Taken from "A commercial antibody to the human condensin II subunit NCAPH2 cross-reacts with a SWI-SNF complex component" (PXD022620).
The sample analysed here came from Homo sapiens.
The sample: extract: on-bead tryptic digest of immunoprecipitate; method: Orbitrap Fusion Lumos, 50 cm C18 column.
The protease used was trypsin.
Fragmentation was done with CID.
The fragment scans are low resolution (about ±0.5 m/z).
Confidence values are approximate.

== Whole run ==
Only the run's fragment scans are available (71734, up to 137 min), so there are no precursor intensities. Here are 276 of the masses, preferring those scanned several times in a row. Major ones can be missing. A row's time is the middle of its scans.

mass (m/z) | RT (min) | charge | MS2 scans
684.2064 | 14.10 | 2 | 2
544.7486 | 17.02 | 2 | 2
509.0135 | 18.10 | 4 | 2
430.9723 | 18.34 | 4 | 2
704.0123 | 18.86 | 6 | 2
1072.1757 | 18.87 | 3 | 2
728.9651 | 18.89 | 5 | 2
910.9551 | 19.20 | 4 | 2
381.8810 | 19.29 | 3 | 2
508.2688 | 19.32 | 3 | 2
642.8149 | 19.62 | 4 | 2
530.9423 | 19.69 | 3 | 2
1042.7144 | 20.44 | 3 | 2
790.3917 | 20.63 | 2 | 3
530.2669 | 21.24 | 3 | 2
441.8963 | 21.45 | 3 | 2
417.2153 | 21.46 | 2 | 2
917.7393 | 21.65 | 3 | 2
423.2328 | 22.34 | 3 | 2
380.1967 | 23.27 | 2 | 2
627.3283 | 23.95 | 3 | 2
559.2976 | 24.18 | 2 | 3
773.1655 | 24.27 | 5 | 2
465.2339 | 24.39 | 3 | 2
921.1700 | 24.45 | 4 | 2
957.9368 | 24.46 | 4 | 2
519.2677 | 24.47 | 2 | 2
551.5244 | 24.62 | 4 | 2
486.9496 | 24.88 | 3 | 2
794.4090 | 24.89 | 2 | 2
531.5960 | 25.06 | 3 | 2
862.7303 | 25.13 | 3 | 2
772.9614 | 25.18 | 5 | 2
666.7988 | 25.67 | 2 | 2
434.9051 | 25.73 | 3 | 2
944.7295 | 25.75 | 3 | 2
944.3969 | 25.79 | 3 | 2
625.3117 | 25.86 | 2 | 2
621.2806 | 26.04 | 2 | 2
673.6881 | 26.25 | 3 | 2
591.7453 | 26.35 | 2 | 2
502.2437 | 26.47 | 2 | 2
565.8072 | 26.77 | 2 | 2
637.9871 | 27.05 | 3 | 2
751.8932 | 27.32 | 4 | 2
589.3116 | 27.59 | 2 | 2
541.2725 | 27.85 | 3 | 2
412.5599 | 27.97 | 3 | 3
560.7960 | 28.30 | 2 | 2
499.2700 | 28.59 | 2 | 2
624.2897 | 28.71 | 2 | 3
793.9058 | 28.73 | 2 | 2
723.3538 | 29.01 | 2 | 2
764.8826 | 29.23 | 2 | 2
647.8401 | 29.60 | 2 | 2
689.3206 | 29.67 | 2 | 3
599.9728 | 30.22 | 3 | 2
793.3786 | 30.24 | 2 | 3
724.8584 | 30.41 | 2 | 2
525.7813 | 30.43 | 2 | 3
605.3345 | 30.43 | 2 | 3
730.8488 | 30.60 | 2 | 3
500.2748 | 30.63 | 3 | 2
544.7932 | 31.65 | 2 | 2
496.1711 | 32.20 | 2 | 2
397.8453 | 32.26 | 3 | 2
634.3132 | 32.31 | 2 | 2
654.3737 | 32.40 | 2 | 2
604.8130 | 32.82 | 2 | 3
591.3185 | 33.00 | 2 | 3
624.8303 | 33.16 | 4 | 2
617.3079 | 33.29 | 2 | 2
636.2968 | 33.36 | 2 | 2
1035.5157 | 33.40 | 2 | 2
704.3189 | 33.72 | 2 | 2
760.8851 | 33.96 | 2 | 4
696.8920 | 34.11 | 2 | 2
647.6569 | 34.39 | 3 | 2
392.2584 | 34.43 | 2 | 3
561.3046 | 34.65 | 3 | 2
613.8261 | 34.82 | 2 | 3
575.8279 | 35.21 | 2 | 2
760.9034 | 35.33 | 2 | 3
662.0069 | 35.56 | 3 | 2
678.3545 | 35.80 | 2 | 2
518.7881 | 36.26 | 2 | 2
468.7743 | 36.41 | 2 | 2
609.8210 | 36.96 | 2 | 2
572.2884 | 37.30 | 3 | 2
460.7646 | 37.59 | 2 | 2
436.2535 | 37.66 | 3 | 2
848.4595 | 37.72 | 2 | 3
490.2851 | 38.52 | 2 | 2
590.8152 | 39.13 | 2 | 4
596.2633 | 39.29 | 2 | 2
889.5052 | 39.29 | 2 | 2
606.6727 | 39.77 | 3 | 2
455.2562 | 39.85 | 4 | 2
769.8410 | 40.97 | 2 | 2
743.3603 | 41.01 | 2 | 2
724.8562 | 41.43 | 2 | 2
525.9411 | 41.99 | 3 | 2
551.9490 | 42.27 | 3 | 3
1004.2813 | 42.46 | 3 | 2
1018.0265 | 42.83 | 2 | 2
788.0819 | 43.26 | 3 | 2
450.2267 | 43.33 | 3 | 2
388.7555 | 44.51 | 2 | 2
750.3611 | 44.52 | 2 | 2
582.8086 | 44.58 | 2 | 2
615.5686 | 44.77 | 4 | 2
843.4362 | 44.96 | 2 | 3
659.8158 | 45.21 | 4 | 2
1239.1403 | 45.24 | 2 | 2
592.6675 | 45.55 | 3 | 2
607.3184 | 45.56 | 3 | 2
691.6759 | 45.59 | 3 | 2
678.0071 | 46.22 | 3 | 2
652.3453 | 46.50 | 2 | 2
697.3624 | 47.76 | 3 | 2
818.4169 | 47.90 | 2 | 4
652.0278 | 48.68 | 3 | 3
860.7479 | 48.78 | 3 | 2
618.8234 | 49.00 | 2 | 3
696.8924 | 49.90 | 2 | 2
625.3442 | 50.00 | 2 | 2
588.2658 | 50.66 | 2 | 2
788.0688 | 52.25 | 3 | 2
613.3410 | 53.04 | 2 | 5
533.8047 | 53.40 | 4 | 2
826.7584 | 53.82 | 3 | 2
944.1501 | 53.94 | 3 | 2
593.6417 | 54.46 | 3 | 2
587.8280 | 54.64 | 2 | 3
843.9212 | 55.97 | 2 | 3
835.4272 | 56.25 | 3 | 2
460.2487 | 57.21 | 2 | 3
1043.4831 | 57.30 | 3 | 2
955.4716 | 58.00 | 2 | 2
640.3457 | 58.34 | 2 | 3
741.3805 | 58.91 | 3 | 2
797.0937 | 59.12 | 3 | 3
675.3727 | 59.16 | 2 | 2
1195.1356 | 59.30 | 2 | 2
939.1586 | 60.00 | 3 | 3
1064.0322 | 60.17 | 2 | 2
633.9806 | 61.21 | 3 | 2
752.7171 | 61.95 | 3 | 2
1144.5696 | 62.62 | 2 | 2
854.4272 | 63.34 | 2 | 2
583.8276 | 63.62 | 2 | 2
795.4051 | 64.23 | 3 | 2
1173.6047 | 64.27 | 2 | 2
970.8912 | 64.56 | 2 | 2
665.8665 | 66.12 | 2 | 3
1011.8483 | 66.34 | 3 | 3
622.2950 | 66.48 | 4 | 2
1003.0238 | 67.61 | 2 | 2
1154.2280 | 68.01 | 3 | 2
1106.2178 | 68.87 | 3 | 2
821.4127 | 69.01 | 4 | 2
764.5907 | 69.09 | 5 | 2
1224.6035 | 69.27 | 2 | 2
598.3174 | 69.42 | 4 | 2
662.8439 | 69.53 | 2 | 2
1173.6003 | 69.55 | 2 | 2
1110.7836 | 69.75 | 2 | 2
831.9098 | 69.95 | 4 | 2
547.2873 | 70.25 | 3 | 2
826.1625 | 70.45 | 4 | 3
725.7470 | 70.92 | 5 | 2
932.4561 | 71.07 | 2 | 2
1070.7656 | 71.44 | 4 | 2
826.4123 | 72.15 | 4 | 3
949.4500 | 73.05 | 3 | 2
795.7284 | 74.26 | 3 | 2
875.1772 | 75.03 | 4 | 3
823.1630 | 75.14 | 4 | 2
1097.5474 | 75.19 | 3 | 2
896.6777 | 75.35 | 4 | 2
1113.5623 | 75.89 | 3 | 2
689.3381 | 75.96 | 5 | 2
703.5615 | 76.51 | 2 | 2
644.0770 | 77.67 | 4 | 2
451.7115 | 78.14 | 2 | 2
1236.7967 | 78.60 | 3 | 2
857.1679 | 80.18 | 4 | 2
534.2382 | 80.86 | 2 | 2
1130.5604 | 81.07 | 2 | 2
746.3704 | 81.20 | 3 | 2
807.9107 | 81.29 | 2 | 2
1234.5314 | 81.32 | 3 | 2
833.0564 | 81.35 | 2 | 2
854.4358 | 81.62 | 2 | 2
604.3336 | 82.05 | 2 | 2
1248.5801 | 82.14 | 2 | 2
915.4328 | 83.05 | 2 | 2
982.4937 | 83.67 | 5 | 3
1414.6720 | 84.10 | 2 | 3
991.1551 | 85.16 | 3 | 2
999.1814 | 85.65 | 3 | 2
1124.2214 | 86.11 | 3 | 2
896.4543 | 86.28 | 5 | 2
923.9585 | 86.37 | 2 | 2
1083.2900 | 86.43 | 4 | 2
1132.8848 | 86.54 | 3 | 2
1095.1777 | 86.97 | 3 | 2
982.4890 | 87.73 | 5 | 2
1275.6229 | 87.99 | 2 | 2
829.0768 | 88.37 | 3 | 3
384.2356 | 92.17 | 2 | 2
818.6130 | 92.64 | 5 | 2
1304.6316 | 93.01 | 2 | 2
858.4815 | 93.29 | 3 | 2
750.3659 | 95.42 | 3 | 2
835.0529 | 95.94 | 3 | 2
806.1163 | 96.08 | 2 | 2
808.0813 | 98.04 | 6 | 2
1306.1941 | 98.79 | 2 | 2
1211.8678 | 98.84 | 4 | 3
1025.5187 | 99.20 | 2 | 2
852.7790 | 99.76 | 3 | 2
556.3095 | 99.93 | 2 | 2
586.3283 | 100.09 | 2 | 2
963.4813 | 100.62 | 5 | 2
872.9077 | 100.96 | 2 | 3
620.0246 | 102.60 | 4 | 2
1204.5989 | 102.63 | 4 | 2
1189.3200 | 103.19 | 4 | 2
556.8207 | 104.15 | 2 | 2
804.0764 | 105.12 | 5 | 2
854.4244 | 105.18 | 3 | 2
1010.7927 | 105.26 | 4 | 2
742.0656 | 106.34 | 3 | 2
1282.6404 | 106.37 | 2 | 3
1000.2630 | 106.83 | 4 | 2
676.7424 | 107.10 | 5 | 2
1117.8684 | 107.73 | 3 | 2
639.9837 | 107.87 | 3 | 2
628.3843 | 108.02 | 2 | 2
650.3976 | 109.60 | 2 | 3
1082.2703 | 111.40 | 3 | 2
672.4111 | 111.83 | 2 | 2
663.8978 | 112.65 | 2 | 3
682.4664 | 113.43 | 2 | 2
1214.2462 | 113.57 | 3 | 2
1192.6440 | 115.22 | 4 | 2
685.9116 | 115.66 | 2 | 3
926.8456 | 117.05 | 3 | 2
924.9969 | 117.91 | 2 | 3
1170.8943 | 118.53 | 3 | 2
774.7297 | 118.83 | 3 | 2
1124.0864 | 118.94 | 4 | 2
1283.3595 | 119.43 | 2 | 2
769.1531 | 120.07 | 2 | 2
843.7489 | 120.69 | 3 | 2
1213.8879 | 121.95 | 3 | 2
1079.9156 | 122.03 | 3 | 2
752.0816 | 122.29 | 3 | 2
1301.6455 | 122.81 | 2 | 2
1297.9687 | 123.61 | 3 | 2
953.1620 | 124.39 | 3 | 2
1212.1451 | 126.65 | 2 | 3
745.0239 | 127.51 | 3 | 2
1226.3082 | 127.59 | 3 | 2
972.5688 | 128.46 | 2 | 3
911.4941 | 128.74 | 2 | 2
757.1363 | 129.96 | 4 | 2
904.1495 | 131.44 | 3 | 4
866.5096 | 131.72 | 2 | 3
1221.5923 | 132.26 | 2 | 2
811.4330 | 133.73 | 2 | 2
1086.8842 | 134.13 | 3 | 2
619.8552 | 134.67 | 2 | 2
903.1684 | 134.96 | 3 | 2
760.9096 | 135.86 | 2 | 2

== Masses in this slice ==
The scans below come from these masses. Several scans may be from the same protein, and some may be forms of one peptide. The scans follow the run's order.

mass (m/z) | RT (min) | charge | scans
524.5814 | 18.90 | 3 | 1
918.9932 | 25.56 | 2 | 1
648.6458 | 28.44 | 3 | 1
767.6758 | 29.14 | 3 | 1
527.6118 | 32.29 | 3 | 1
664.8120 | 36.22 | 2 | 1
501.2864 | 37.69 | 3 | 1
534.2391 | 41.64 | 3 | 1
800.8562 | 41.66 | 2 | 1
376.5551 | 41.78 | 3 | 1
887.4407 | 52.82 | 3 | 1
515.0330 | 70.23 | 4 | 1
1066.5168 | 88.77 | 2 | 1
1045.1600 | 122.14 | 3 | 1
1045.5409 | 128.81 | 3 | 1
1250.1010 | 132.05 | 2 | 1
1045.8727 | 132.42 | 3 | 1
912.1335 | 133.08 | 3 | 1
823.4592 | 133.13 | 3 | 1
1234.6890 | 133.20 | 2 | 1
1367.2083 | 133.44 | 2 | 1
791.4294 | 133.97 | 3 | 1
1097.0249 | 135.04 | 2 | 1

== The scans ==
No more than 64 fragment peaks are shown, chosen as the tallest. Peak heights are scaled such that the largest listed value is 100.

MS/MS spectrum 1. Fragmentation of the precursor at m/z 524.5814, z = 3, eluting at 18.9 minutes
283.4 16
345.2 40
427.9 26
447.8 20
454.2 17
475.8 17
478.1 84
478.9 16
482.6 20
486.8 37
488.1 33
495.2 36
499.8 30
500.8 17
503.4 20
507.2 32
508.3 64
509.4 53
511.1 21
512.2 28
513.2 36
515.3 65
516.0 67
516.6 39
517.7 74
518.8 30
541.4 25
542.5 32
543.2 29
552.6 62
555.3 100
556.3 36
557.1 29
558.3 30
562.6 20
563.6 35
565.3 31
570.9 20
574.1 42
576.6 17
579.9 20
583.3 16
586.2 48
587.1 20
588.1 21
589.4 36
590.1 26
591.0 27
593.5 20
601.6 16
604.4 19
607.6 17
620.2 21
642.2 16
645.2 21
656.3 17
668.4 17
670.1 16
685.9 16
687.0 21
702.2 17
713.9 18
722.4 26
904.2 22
Marked peaks: 555.3 (y5), 668.4 (y6), 593.5 (y10++), 722.4 (y12++), 904.2 (b8), 552.6 (b10++), 556.3 (y5 M+1)
Match: AGEEHYNCISALHK (prob. 90%)
Protein: ATPase WRNIP1 (WRNIP1, Q96S55)

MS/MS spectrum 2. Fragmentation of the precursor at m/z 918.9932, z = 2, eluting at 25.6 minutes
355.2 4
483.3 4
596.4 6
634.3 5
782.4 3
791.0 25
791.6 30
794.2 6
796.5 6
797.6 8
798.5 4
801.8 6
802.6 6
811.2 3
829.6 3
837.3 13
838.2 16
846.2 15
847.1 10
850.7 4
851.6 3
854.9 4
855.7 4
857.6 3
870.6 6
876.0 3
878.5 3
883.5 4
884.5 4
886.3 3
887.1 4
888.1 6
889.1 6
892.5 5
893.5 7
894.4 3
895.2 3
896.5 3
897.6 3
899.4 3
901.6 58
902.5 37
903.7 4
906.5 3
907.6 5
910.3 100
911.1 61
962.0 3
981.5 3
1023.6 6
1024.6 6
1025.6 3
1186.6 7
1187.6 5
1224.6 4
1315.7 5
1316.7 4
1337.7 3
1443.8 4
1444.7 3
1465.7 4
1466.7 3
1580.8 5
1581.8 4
Marked peaks: 355.2 (y3), 483.3 (y4), 596.4 (y5), 1186.6 (y10), 1315.7 (y11), 1443.8 (y12), 1580.8 (y13), 791.0 (y13++), 854.9 (y14++), 892.5 (y8-H2O), 893.5 (y8-NH3), 634.3 (b5-NH3), 1024.6 (b8-NH3), 1224.6 (b10-NH3), 1337.7 (b11-NH3), 1465.7 (b12-NH3), 846.2 (y14-H2O++ or b14++), 910.3 (precursor-H2O++), 894.4 (y8-NH3 M+1), 1025.6 (b8-NH3 M+1), 1187.6 (y10 M+1), 1316.7 (y11 M+1), 1444.7 (y12 M+1), 1466.7 (b12-NH3 M+1), 1581.8 (y13 M+1)
Match: QKHQEYLNSILQHAK (prob. 99%)
Protein: SWI/SNF-related matrix-associated actin-dependent regulator of chromatin subfamily A member 4 (SMARCA4, P51532) (or a close relative)

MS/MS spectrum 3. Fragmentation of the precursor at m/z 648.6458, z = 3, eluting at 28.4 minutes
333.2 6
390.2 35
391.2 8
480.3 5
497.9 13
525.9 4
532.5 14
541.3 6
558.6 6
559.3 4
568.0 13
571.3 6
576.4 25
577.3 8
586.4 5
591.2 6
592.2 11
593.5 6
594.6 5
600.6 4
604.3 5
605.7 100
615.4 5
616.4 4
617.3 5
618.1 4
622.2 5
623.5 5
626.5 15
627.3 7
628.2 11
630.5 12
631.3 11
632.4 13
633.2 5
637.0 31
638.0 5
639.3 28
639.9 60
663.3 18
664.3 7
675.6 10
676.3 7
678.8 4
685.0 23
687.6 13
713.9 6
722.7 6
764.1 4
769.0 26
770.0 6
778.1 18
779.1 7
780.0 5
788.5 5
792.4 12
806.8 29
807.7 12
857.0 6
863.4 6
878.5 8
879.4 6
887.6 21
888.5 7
Marked peaks: 576.4 (y5), 792.4 (y7), 497.9 (y9++), 541.3 (y10++), 626.5 (y12++), 878.5 (y16++), 863.4 (b8), 685.0 (b13++), 532.5 (y10-H2O++), 788.5 (b7-H2O), 568.0 (b11-H2O++), 577.3 (y5 M+1)
Match: TSVYIELGSDSSEDTVNK (prob. 90%)
Protein: Breast cancer type 1 susceptibility protein (BRCA1, P38398)

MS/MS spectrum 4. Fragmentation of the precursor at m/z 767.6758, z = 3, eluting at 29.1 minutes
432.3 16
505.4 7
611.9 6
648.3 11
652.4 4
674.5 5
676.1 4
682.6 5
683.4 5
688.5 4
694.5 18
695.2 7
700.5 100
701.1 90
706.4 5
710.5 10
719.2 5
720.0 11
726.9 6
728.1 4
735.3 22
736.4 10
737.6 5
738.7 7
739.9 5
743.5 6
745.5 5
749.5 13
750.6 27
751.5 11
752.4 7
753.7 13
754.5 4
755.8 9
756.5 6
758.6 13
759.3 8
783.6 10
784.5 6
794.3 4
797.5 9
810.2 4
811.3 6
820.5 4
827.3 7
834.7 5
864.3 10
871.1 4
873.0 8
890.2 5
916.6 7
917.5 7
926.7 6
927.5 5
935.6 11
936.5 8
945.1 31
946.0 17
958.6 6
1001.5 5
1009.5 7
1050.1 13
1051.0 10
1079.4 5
Marked peaks: 432.3 (y4), 648.3 (y6), 735.3 (y7), 864.3 (y8), 1079.4 (y10), 701.1 (y13++), 758.6 (y14++), 873.0 (y16++), 945.1 (y18++), 1001.5 (y19++), 1050.1 (y20++), 935.6 (b18++), 749.5 (y14-H2O++), 710.5 (b14-H2O++), 736.4 (y7 M+1)
Match: SDPLGSTQDHALSQESSEPGCR (prob. 90%)
Protein: Zinc finger MYM-type protein 4 (ZMYM4, Q5VZL5)

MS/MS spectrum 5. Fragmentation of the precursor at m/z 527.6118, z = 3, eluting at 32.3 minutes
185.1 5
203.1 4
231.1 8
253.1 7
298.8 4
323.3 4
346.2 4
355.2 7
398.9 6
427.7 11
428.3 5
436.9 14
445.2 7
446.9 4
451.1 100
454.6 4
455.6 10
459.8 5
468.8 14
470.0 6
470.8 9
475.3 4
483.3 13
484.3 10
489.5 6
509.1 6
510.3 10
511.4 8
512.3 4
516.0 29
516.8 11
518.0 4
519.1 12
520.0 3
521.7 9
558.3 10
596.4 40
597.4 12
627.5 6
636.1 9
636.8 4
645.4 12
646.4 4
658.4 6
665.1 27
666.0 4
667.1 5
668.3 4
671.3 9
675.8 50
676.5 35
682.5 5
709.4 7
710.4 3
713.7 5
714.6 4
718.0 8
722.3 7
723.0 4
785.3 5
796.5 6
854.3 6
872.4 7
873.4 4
Marked peaks: 483.3 (y4), 596.4 (y5), 796.5 (y7), 398.9 (y7++), 658.4 (y11++), 558.3 (b4), 671.3 (b5), 785.3 (b6), 872.4 (b7), 436.9 (b7++), 682.5 (b11++), 718.0 (b12++), 427.7 (b7-H2O++), 455.6 (y8++ or b11+++), 521.7 (precursor-H2O+++), 597.4 (y5 M+1), 873.4 (b7 M+1)
Match: HQEYLNSILQHAK (prob. 99%)
Protein: SWI/SNF-related matrix-associated actin-dependent regulator of chromatin subfamily A member 4 (SMARCA4, P51532) (or a close relative)

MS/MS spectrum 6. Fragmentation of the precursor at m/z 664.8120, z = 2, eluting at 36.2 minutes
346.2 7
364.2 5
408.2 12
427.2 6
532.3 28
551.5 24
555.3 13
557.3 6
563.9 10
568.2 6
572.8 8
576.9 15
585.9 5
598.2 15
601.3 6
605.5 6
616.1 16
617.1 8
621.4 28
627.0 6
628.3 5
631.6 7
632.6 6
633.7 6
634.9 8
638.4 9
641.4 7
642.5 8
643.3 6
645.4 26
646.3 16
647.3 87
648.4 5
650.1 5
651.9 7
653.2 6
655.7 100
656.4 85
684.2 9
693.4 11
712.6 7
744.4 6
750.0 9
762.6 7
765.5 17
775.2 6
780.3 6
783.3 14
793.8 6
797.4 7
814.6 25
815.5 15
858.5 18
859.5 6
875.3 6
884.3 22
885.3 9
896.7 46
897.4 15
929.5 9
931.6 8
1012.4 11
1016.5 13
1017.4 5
Marked peaks: 408.2 (y4), 555.3 (y5), 783.3 (y7), 884.3 (y8), 1012.4 (y9), 557.3 (y10++), 427.2 (b5-H2O), 655.7 (precursor-H2O++), 885.3 (y8 M+1)
Match: TGGTQTDLFTCGK (prob. 90%)
Protein: Transcription elongation factor A protein 1 (TCEA1, P23193) (or a close relative)

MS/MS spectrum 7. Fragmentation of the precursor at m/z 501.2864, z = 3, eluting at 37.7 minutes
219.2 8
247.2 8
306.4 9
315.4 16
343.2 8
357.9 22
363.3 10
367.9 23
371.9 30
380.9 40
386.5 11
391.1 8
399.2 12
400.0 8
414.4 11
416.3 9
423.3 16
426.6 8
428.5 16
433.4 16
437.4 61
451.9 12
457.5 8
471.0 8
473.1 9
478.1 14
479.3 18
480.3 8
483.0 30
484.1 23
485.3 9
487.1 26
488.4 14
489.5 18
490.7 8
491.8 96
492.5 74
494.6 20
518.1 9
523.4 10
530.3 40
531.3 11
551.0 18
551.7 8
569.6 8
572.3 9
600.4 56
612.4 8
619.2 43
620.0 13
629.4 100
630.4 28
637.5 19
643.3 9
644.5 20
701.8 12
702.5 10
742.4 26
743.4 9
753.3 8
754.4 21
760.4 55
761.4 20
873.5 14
Marked peaks: 416.3 (y4), 530.3 (y5), 629.4 (y6), 760.4 (y7), 380.9 (y7++), 473.1 (y9++), 644.5 (y12++), 701.8 (y13++), 343.2 (b3), 742.4 (b7), 371.9 (b7++), 572.3 (b11++), 315.4 (b6++ or y6++), 437.4 (y8++ or b8++), 873.5 (b8 or y8), 531.3 (y5 M+1), 630.4 (y6 M+1), 743.4 (b7 M+1), 761.4 (y7 M+1)
Match: VDKQSALMVNGVLK (prob. 99%)
Protein: SWI/SNF-related matrix-associated actin-dependent regulator of chromatin subfamily A member 4 (SMARCA4, P51532)

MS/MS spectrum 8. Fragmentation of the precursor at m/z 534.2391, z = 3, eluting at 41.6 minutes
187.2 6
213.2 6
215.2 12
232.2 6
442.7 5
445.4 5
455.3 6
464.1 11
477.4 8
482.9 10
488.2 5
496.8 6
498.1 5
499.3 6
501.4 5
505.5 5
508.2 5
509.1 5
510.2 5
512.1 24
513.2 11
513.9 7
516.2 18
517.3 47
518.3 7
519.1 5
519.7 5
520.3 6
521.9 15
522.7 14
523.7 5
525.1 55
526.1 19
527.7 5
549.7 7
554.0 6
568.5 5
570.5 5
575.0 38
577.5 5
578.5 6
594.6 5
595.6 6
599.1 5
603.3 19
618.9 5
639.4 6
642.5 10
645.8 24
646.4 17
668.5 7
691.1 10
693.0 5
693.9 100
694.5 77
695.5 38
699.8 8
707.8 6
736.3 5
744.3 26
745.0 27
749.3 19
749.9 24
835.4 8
Marked peaks: 232.2 (y2), 642.5 (y10++), 693.9 (y11++), 744.3 (y12++), 215.2 (b2), 187.2 (a2)
Match: LTCEEEEEKMFGR (prob. 90%)
Protein: SWI/SNF-related matrix-associated actin-dependent regulator of chromatin subfamily A member 4 (SMARCA4, P51532)

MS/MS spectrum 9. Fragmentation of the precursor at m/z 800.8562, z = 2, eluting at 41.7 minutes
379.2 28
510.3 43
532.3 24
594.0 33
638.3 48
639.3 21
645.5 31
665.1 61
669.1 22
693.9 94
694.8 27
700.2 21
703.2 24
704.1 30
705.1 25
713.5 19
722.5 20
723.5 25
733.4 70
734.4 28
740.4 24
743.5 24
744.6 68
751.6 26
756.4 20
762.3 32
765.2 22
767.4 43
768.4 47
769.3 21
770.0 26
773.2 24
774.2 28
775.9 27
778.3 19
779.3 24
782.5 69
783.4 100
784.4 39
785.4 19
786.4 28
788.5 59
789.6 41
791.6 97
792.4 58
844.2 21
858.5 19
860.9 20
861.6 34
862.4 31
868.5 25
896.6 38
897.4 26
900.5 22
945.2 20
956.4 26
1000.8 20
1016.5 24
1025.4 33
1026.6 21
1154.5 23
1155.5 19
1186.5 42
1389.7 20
Marked peaks: 379.2 (y3), 510.3 (y4), 638.3 (y5), 767.4 (y6), 896.6 (y7), 1025.4 (y8), 1154.5 (y9), 693.9 (y11++), 744.6 (y12++), 791.6 (precursor-H2O++), 639.3 (y5 M+1), 897.4 (y7 M+1), 1026.6 (y8 M+1), 1155.5 (y9 M+1)
Match: LTCEEEEEKMFGR (prob. 90%)
Protein: SWI/SNF-related matrix-associated actin-dependent regulator of chromatin subfamily A member 4 (SMARCA4, P51532)

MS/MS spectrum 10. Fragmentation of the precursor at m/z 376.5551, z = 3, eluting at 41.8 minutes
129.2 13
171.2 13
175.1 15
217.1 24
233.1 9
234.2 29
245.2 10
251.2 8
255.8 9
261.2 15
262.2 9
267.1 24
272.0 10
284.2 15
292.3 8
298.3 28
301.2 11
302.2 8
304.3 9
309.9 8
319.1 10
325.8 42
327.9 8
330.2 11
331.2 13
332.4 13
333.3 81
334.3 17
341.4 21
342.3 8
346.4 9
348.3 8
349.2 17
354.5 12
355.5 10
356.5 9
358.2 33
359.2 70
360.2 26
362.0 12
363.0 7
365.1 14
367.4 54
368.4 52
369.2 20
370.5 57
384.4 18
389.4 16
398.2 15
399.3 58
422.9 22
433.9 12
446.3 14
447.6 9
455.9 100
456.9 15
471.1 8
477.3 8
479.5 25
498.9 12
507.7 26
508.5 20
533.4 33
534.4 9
Marked peaks: 175.1 (y1), 333.3 (y3), 446.3 (y4), 533.4 (y5), 367.4 (y7++), 433.9 (b9++), 477.3 (b10++), 171.2 (a2), 298.3 (b3 or b6++), 534.4 (y5 M+1)
Match: TPVPTVSLASR (prob. 55%) / GGRGRPTLASR (prob. 35%)
Protein: IQ domain-containing protein K (IQCK, Q8N0W5), if the peptide is right

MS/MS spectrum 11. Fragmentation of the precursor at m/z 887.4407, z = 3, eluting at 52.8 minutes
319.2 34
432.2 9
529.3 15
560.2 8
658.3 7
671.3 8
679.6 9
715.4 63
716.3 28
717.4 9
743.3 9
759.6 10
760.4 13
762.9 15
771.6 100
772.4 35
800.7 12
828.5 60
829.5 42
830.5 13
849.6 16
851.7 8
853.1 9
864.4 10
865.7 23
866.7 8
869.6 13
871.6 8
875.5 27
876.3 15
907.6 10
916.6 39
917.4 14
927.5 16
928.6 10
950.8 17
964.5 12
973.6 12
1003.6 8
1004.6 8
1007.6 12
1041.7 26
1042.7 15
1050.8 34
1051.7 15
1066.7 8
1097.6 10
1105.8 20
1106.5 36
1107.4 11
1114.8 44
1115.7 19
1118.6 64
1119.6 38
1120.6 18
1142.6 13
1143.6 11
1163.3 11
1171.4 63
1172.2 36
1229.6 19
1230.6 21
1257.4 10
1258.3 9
Marked peaks: 1003.6 (y9), 849.6 (y24+++), 1229.6 (b12), 679.6 (b13++), 864.4 (b17++), 1257.4 (b24++)
Match: ITDSEASKPKDGQDAIAQSPEKESK isolated at M+1 (prob. 35%) / other (prob. 65%)
Protein: SAFB-like transcription modulator (SLTM, Q9NWH9), if the peptide is right

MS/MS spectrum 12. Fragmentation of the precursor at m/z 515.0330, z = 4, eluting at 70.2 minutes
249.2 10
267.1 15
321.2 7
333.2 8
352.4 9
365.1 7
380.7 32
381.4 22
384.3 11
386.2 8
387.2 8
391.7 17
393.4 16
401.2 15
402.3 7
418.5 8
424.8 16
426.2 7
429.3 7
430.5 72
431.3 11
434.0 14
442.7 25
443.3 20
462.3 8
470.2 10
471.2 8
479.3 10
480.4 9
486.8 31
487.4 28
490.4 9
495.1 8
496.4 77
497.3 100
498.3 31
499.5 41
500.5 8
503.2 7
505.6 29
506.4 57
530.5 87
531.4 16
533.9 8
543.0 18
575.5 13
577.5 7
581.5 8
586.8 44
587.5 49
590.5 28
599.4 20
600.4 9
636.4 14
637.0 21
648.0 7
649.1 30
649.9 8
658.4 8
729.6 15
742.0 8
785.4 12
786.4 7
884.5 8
Marked peaks: 333.2 (y3), 462.3 (y4), 352.4 (y6++), 380.7 (y7++), 430.5 (y8++), 530.5 (y10++), 586.8 (y11++), 391.7 (y11+++), 636.4 (y12++), 424.8 (y12+++), 729.6 (y14++), 401.2 (b3), 785.4 (b7), 393.4 (b7++), 884.5 (b8), 442.7 (b8++), 499.5 (b9++), 543.0 (b10++), 649.1 (b12++), 490.4 (b9-H2O++), 533.9 (b10-H2O++), 590.5 (b11-H2O++), 486.8 (y9++ or y14+++), 575.5 (b16+++ or y5), 599.4 (b5 or b11++), 786.4 (b7 M+1)
Match: RDEPTGEVLSLVGKLEGTR isolated at M+1 (prob. 90%)
Protein: U5 small nuclear ribonucleoprotein 200 kDa helicase (SNRNP200, O75643)

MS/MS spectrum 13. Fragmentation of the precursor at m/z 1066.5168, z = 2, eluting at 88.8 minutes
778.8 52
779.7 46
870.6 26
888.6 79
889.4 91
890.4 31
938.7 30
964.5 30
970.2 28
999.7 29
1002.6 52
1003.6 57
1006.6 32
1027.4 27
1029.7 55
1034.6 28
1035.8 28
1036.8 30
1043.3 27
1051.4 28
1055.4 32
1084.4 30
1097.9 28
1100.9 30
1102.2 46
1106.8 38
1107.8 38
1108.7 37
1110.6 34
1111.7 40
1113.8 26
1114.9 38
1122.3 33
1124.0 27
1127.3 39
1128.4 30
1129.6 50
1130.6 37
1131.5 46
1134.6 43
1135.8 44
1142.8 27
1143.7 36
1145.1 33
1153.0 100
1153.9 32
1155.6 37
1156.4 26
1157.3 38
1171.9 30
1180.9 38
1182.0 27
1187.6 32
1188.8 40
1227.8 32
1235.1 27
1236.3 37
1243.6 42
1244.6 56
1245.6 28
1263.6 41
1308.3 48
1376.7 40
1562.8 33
Marked peaks: 888.6 (y8), 1003.6 (y9), 1134.6 (y10), 1263.6 (y11), 1376.7 (y12), 1562.8 (y13), 938.7 (y16++), 1002.6 (y17++), 1129.6 (b10), 1244.6 (b11), 1130.6 (b10 M+1)
Match: AGQLEAWLEMN(+0.98)PGYEVAPR (prob. 80%) / other (prob. 20%)
Protein: SWI/SNF-related matrix-associated actin-dependent regulator of chromatin subfamily A member 4 (SMARCA4, P51532), if the peptide is right

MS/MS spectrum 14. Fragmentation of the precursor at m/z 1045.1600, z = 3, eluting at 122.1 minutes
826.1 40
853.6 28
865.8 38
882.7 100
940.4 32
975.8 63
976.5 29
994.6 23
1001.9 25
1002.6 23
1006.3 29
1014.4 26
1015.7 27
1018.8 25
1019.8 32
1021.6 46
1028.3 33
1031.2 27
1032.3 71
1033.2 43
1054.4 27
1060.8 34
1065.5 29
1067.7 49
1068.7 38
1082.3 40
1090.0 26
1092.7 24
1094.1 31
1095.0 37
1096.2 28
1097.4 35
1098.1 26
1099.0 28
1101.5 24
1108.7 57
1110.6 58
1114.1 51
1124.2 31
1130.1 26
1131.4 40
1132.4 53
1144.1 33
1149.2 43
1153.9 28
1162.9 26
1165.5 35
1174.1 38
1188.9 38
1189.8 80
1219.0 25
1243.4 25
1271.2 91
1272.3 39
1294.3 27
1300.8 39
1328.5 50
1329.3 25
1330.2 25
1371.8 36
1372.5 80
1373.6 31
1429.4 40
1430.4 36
Marked peaks: 994.6 (y8), 940.4 (y15++), 1132.4 (y19++), 1189.8 (y20++), 1271.2 (y21++), 1328.5 (y22++), 1372.5 (y23++), 1006.3 (b18++), 1114.1 (b20++)
Match: AGFDSDYDQALADIREN(+0.98)EQSLLEYLEK (prob. 45%) / AGFDSDYDQ(+0.98)ALADIRENEQSLLEYLEK (prob. 20%) / AGFDSDYDQALADIRENEQ(+0.98)SLLEYLEK (prob. 10%) / AGFDSDYDQALADIRENEQSLLEYLEK isolated at M+1 (prob. 10%)
Protein: DNA mismatch repair protein Msh6 (MSH6, P52701)

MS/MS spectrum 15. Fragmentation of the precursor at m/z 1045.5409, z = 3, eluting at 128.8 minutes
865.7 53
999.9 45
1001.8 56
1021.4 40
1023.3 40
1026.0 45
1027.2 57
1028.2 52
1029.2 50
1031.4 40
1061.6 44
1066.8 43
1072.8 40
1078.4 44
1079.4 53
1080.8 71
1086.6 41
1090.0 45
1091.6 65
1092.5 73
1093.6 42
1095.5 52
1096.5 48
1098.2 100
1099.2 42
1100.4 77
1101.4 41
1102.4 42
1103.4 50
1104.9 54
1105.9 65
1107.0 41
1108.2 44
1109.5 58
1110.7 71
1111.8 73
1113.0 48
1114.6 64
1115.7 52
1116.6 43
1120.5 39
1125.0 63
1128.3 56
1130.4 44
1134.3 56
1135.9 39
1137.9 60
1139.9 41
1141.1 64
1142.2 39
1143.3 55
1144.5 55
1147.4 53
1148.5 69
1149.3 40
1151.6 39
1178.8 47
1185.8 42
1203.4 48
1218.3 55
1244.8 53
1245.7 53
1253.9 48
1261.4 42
Marked peaks: 1253.9 (y23++)
Match: MVLDAVTLNNLEIFLNGTNGSTEGTLLER (prob. 60%) / other (prob. 40%)
Protein: DNA mismatch repair protein Msh6 (MSH6, P52701), if the peptide is right

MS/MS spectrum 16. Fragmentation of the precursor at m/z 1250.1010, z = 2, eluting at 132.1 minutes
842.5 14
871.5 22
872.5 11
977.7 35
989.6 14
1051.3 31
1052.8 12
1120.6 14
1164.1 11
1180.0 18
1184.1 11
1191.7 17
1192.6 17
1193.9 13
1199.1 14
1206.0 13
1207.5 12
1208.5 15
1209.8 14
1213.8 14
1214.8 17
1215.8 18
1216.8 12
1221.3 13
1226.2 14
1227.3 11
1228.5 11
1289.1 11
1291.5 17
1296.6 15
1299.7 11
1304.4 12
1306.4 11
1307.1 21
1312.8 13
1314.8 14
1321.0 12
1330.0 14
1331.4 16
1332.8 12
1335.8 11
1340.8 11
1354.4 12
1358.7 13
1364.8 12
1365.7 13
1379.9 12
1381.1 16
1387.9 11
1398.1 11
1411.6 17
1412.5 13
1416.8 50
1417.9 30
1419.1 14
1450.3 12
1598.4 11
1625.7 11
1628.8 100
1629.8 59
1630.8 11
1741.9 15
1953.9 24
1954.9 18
Marked peaks: 842.5 (y6), 989.6 (y7), 1120.6 (y8), 1191.7 (y9), 1416.8 (y11), 1628.8 (y13), 1741.9 (y14), 1953.9 (y16), 977.7 (y16++), 1051.3 (y17++), 1193.9 (y20++), 871.5 (b8), 872.5 (b8 M+1), 1417.9 (y11 M+1), 1629.8 (y13 M+1), 1954.9 (y16 M+1)
Match: LAVDFPDLPDPQAMFDIEYFR (prob. 99%)
Protein: NAD-dependent protein deacetylase sirtuin-1 (SIRT1, Q96EB6)

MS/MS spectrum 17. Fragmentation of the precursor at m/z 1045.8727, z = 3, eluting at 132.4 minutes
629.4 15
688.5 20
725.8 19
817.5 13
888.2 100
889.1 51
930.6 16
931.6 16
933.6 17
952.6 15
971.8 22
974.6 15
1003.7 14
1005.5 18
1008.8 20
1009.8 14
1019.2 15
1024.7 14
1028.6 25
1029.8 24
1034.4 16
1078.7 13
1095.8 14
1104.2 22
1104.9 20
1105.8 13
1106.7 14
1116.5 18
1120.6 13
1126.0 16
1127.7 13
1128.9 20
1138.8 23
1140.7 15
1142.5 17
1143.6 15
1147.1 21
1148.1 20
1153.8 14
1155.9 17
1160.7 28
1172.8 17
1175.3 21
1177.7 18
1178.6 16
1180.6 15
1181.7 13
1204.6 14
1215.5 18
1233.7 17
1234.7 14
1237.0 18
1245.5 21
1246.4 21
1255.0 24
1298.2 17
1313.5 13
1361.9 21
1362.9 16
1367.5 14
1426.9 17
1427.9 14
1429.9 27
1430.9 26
Marked peaks: 688.5 (y6), 817.5 (y7), 1005.5 (y9), 1177.7 (y11), 1147.1 (y21++), 629.4 (b6), 1426.9 (b13), 1178.6 (y11 M+1), 1427.9 (b13 M+1)
Match: MVLDAVTLNNLEIFLNGTN(+0.98)GSTEGTLLER (prob. 60%) / MVLDAVTLNNLEIFLN(+0.98)GTNGSTEGTLLER (prob. 5%) / other (prob. 35%)
Protein: DNA mismatch repair protein Msh6 (MSH6, P52701), if the peptide is right

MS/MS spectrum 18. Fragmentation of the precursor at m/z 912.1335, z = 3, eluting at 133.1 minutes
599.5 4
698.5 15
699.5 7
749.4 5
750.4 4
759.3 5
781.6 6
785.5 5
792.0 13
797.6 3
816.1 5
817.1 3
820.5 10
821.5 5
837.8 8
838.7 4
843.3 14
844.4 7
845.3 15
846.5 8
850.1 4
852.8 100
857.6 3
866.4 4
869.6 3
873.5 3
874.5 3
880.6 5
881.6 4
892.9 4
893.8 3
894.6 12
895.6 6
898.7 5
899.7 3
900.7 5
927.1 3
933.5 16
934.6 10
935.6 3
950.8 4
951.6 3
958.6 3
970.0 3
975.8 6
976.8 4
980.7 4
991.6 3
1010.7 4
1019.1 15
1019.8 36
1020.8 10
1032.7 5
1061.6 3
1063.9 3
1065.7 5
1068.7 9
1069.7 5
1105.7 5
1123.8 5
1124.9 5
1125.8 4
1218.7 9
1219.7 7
Marked peaks: 749.4 (y7), 820.5 (y8), 933.5 (y9), 1218.7 (y12), 1019.1 (y19++), 1068.7 (y20++), 599.5 (b5), 698.5 (b6), 785.5 (b7), 898.7 (b8), 1061.6 (b9), 845.3 (b15++), 699.5 (b6 M+1), 821.5 (y8 M+1), 899.7 (b8 M+1), 934.6 (y9 M+1), 1219.7 (y12 M+1)
Match: GLEWLVSLYNNNLN(+0.98)GILADEMGLGK (prob. 55%) / GLEWLVSLYNN(+0.98)NLNGILADEMGLGK (prob. 5%) / GLEWLVSLYNNN(+0.98)LNGILADEMGLGK (prob. 5%) / GLEWLVSLYN(+0.98)NNLNGILADEMGLGK (prob. 5%) / other (prob. 30%)
Protein: SWI/SNF-related matrix-associated actin-dependent regulator of chromatin subfamily A member 4 (SMARCA4, P51532), if the peptide is right

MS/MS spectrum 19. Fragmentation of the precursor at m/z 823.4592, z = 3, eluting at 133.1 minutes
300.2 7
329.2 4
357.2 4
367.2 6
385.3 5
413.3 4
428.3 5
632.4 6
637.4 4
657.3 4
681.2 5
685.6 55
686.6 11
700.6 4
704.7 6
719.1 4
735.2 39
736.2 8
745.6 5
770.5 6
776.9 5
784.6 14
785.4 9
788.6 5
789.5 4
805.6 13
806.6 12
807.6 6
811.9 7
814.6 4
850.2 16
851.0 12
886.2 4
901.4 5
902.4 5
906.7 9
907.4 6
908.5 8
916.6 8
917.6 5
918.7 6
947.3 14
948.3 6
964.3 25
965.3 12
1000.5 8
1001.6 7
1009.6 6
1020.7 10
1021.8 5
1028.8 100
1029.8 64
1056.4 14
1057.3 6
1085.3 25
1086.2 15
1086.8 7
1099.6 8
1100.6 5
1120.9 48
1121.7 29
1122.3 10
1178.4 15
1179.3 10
Marked peaks: 700.6 (y6), 916.6 (y8), 685.6 (y12++), 735.2 (y13++), 784.6 (y14++), 850.2 (y15++), 906.7 (y16++), 964.3 (y17++), 1028.8 (y18++), 1085.3 (y19++), 1120.9 (y20++), 1178.4 (y21++), 300.2 (b3), 413.3 (b4), 657.3 (b6), 770.5 (b7), 901.4 (b8), 1000.5 (b9), 1099.6 (b10), 776.9 (b14++), 917.6 (y8 M+1), 1100.6 (b10 M+1)
Match: LDAIEDLMVVPDKISEVVELLK (prob. 99%)
Protein: DNA mismatch repair protein Msh6 (MSH6, P52701)

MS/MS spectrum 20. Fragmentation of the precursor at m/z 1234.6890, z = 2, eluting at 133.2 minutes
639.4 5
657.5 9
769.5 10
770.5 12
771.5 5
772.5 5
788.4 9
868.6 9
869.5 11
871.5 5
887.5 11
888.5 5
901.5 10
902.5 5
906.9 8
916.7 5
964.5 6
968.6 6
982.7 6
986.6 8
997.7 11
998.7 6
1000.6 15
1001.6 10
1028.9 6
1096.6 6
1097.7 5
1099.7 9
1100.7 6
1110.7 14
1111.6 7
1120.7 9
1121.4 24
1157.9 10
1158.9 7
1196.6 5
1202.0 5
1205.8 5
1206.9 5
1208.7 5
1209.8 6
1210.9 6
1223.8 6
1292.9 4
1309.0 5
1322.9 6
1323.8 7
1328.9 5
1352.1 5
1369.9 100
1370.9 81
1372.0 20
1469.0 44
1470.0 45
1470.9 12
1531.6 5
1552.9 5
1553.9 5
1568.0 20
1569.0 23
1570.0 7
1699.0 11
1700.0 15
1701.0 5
Same neutral mass as scan 19, in a different charge state and at about the same time. The peaks in common include scan 19's b6, b7, b8, b9, b10, y8, y18++ and y20++.
Marked peaks: 916.7 (y8), 1157.9 (y10), 1369.9 (y12), 1469.0 (y13), 1568.0 (y14), 1699.0 (y15), 1028.9 (y18++), 1120.7 (y20++), 657.5 (b6), 770.5 (b7), 901.5 (b8), 1000.6 (b9), 1099.7 (b10), 1196.6 (b11), 1552.9 (b14), 639.4 (b6-H2O), 982.7 (b9-H2O), 771.5 (b7 M+1), 902.5 (b8 M+1), 1001.6 (b9 M+1), 1100.7 (b10 M+1), 1158.9 (y10 M+1), 1370.9 (y12 M+1), 1470.0 (y13 M+1), 1553.9 (b14 M+1), 1569.0 (y14 M+1)
Match: LDAIEDLMVVPDKISEVVELLK (prob. 99%)
Protein: DNA mismatch repair protein Msh6 (MSH6, P52701)

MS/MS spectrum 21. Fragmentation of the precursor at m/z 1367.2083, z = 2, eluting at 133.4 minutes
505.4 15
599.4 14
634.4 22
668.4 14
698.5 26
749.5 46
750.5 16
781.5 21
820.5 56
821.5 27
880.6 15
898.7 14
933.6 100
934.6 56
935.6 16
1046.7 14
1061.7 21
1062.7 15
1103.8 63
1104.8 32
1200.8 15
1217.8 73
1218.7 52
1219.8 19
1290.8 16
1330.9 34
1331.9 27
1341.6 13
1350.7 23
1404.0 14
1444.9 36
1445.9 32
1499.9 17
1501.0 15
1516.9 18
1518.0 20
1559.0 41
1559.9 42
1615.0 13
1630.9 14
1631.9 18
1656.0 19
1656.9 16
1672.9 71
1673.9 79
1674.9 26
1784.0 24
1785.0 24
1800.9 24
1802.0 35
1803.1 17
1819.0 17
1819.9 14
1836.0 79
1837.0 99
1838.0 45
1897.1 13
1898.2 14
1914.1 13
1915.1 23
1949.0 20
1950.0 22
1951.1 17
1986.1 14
Marked peaks: 505.4 (y5), 634.4 (y6), 749.5 (y7), 820.5 (y8), 933.6 (y9), 1046.7 (y10), 1103.8 (y11), 1217.8 (y12), 1330.9 (y13), 1444.9 (y14), 1559.0 (y15), 1672.9 (y16), 1836.0 (y17), 1949.0 (y18), 599.4 (b5), 698.5 (b6), 898.7 (b8), 1061.7 (b9), 1516.9 (b13), 1630.9 (b14), 1800.9 (b16), 1914.1 (b17), 1200.8 (y12-NH3), 1656.0 (y16-NH3), 1819.0 (y17-NH3), 880.6 (b8-H2O), 1499.9 (b13-NH3), 1784.0 (b16-NH3), 1897.1 (b17-NH3), 750.5 (y7 M+1), 821.5 (y8 M+1), 934.6 (y9 M+1), 1062.7 (b9 M+1), 1104.8 (y11 M+1), 1218.7 (y12 M+1), 1331.9 (y13 M+1), 1445.9 (y14 M+1), 1501.0 (b13-NH3 M+1), 1518.0 (b13 M+1), 1559.9 (y15 M+1), 1656.9 (y16-NH3 M+1), 1673.9 (y16 M+1), 1785.0 (b16-NH3 M+1), 1819.9 (y17-NH3 M+1), 1837.0 (y17 M+1), 1898.2 (b17-NH3 M+1), 1950.0 (y18 M+1)
Match: GLEWLVSLYNNNLNGILADEMGLGK (prob. 99%)
Protein: SWI/SNF-related matrix-associated actin-dependent regulator of chromatin subfamily A member 4 (SMARCA4, P51532)

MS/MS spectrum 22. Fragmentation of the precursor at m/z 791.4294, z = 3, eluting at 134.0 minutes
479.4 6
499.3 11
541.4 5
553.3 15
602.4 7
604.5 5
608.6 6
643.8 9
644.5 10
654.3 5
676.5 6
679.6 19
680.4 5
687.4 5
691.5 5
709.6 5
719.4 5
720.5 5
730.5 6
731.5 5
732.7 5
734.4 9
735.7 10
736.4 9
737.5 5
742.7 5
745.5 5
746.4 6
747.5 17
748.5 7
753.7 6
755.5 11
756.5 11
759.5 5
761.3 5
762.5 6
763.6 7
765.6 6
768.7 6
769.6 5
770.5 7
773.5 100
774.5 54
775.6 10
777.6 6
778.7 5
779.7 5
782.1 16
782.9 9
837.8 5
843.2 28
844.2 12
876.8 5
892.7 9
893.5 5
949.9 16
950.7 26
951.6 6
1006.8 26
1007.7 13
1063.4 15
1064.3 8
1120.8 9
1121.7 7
Marked peaks: 602.4 (y6), 643.8 (y12++), 679.6 (y13++), 843.2 (y16++), 892.7 (y17++), 949.9 (y18++), 1006.8 (y19++), 1063.4 (y20++), 1120.8 (y21++), 747.5 (y21+++), 687.4 (b6)
Match: MDILDVLTLAAQELSRPGCLGR isolated at M+1 (prob. 90%)
Protein: Telomere length regulation protein TEL2 homolog (TELO2, Q9Y4R8)

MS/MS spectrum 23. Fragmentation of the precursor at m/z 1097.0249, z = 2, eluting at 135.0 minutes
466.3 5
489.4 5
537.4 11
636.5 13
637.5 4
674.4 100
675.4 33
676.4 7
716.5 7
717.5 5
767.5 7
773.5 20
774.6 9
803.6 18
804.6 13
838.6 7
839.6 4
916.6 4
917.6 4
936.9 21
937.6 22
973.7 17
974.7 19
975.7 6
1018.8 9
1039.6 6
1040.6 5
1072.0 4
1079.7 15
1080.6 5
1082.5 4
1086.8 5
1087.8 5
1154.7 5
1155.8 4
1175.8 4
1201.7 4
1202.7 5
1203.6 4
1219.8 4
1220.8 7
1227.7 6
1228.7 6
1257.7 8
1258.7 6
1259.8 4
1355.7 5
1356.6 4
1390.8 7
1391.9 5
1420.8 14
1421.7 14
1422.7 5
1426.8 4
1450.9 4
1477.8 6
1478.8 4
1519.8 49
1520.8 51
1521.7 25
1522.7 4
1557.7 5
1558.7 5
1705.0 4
Marked peaks: 674.4 (y6), 773.5 (y7), 1039.6 (y9), 1227.7 (y11), 1355.7 (y12), 1426.8 (y13), 1557.7 (y14), 466.3 (b5), 537.4 (b6), 636.5 (b7), 767.5 (b8), 838.6 (b9), 1154.7 (b12), 1257.7 (b13), 1420.8 (b14), 1519.8 (b15), 489.4 (y4-NH3), 1079.7 (b11-H2O), 637.5 (b7 M+1), 675.4 (y6 M+1), 774.6 (y7 M+1), 839.6 (b9 M+1), 1040.6 (y9 M+1), 1155.8 (b12 M+1), 1228.7 (y11 M+1), 1258.7 (b13 M+1), 1356.6 (y12 M+1), 1421.7 (b14 M+1), 1520.8 (b15 M+1), 1558.7 (y14 M+1)
Match: [-17.0265]-QAGLLAVMAQMGCYVPAEVCR (prob. 90%)
Protein: DNA mismatch repair protein Msh6 (MSH6, P52701)

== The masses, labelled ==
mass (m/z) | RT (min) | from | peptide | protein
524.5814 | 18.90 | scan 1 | AGEEHYNCISALHK | WRNIP1
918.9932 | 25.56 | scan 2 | QKHQEYLNSILQHAK | SMARCA4 (or a close relative)
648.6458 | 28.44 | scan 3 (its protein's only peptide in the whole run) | TSVYIELGSDSSEDTVNK | BRCA1 (rests on one peptide)
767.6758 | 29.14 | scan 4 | SDPLGSTQDHALSQESSEPGCR | ZMYM4
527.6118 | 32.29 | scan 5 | HQEYLNSILQHAK | SMARCA4 (or a close relative)
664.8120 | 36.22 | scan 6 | TGGTQTDLFTCGK | TCEA1 (or a close relative)
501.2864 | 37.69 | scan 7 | VDKQSALMVNGVLK | SMARCA4
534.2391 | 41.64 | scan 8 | LTCEEEEEKMFGR | SMARCA4
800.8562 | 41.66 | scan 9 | LTCEEEEEKMFGR | SMARCA4
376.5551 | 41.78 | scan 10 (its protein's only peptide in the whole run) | TPVPTVSLASR (uncertain) | IQCK, if the peptide is right (rests on one peptide)
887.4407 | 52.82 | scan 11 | ITDSEASKPKDGQDAIAQSPEKESK isolated at M+1 (only a guess) | SLTM, if the peptide is right
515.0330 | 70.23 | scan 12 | RDEPTGEVLSLVGKLEGTR isolated at M+1 | SNRNP200
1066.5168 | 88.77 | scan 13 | AGQLEAWLEMN(+0.98)PGYEVAPR (uncertain) | SMARCA4, if the peptide is right
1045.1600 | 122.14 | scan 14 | AGFDSDYDQALADIREN(+0.98)EQSLLEYLEK (modification uncertain) | MSH6
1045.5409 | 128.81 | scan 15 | MVLDAVTLNNLEIFLNGTNGSTEGTLLER (uncertain) | MSH6, if the peptide is right
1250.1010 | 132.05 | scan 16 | LAVDFPDLPDPQAMFDIEYFR | SIRT1
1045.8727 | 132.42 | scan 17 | MVLDAVTLNNLEIFLNGTN(+0.98)GSTEGTLLER (uncertain) | MSH6, if the peptide is right
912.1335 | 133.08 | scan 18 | GLEWLVSLYNNNLN(+0.98)GILADEMGLGK (uncertain) | SMARCA4, if the peptide is right
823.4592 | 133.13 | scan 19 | LDAIEDLMVVPDKISEVVELLK | MSH6
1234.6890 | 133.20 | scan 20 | LDAIEDLMVVPDKISEVVELLK | MSH6
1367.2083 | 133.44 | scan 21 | GLEWLVSLYNNNLNGILADEMGLGK | SMARCA4
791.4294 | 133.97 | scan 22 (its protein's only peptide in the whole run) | MDILDVLTLAAQELSRPGCLGR isolated at M+1 | TELO2 (rests on one peptide)
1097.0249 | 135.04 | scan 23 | [-17.0265]-QAGLLAVMAQMGCYVPAEVCR | MSH6

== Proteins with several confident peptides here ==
- Scans 2, 5, 7, 8, 9 and 21: 5 peptides of SWI/SNF-related matrix-associated actin-dependent regulator of chromatin subfamily A member 4 (SMARCA4, P51532). These scans cover residues 470-484, 742-755, 761-785 and 1357-1369 of its 1647 residues. 2 of the peptides could also come from a close relative. Scans 13 and 18 may belong here too.
- Scans 14, 19, 20 and 23: 3 peptides of DNA mismatch repair protein Msh6 (MSH6, P52701). These scans cover residues 792-813, 931-957 and 1146-1166 of its 1360 residues. Scans 15 and 17 may belong here too.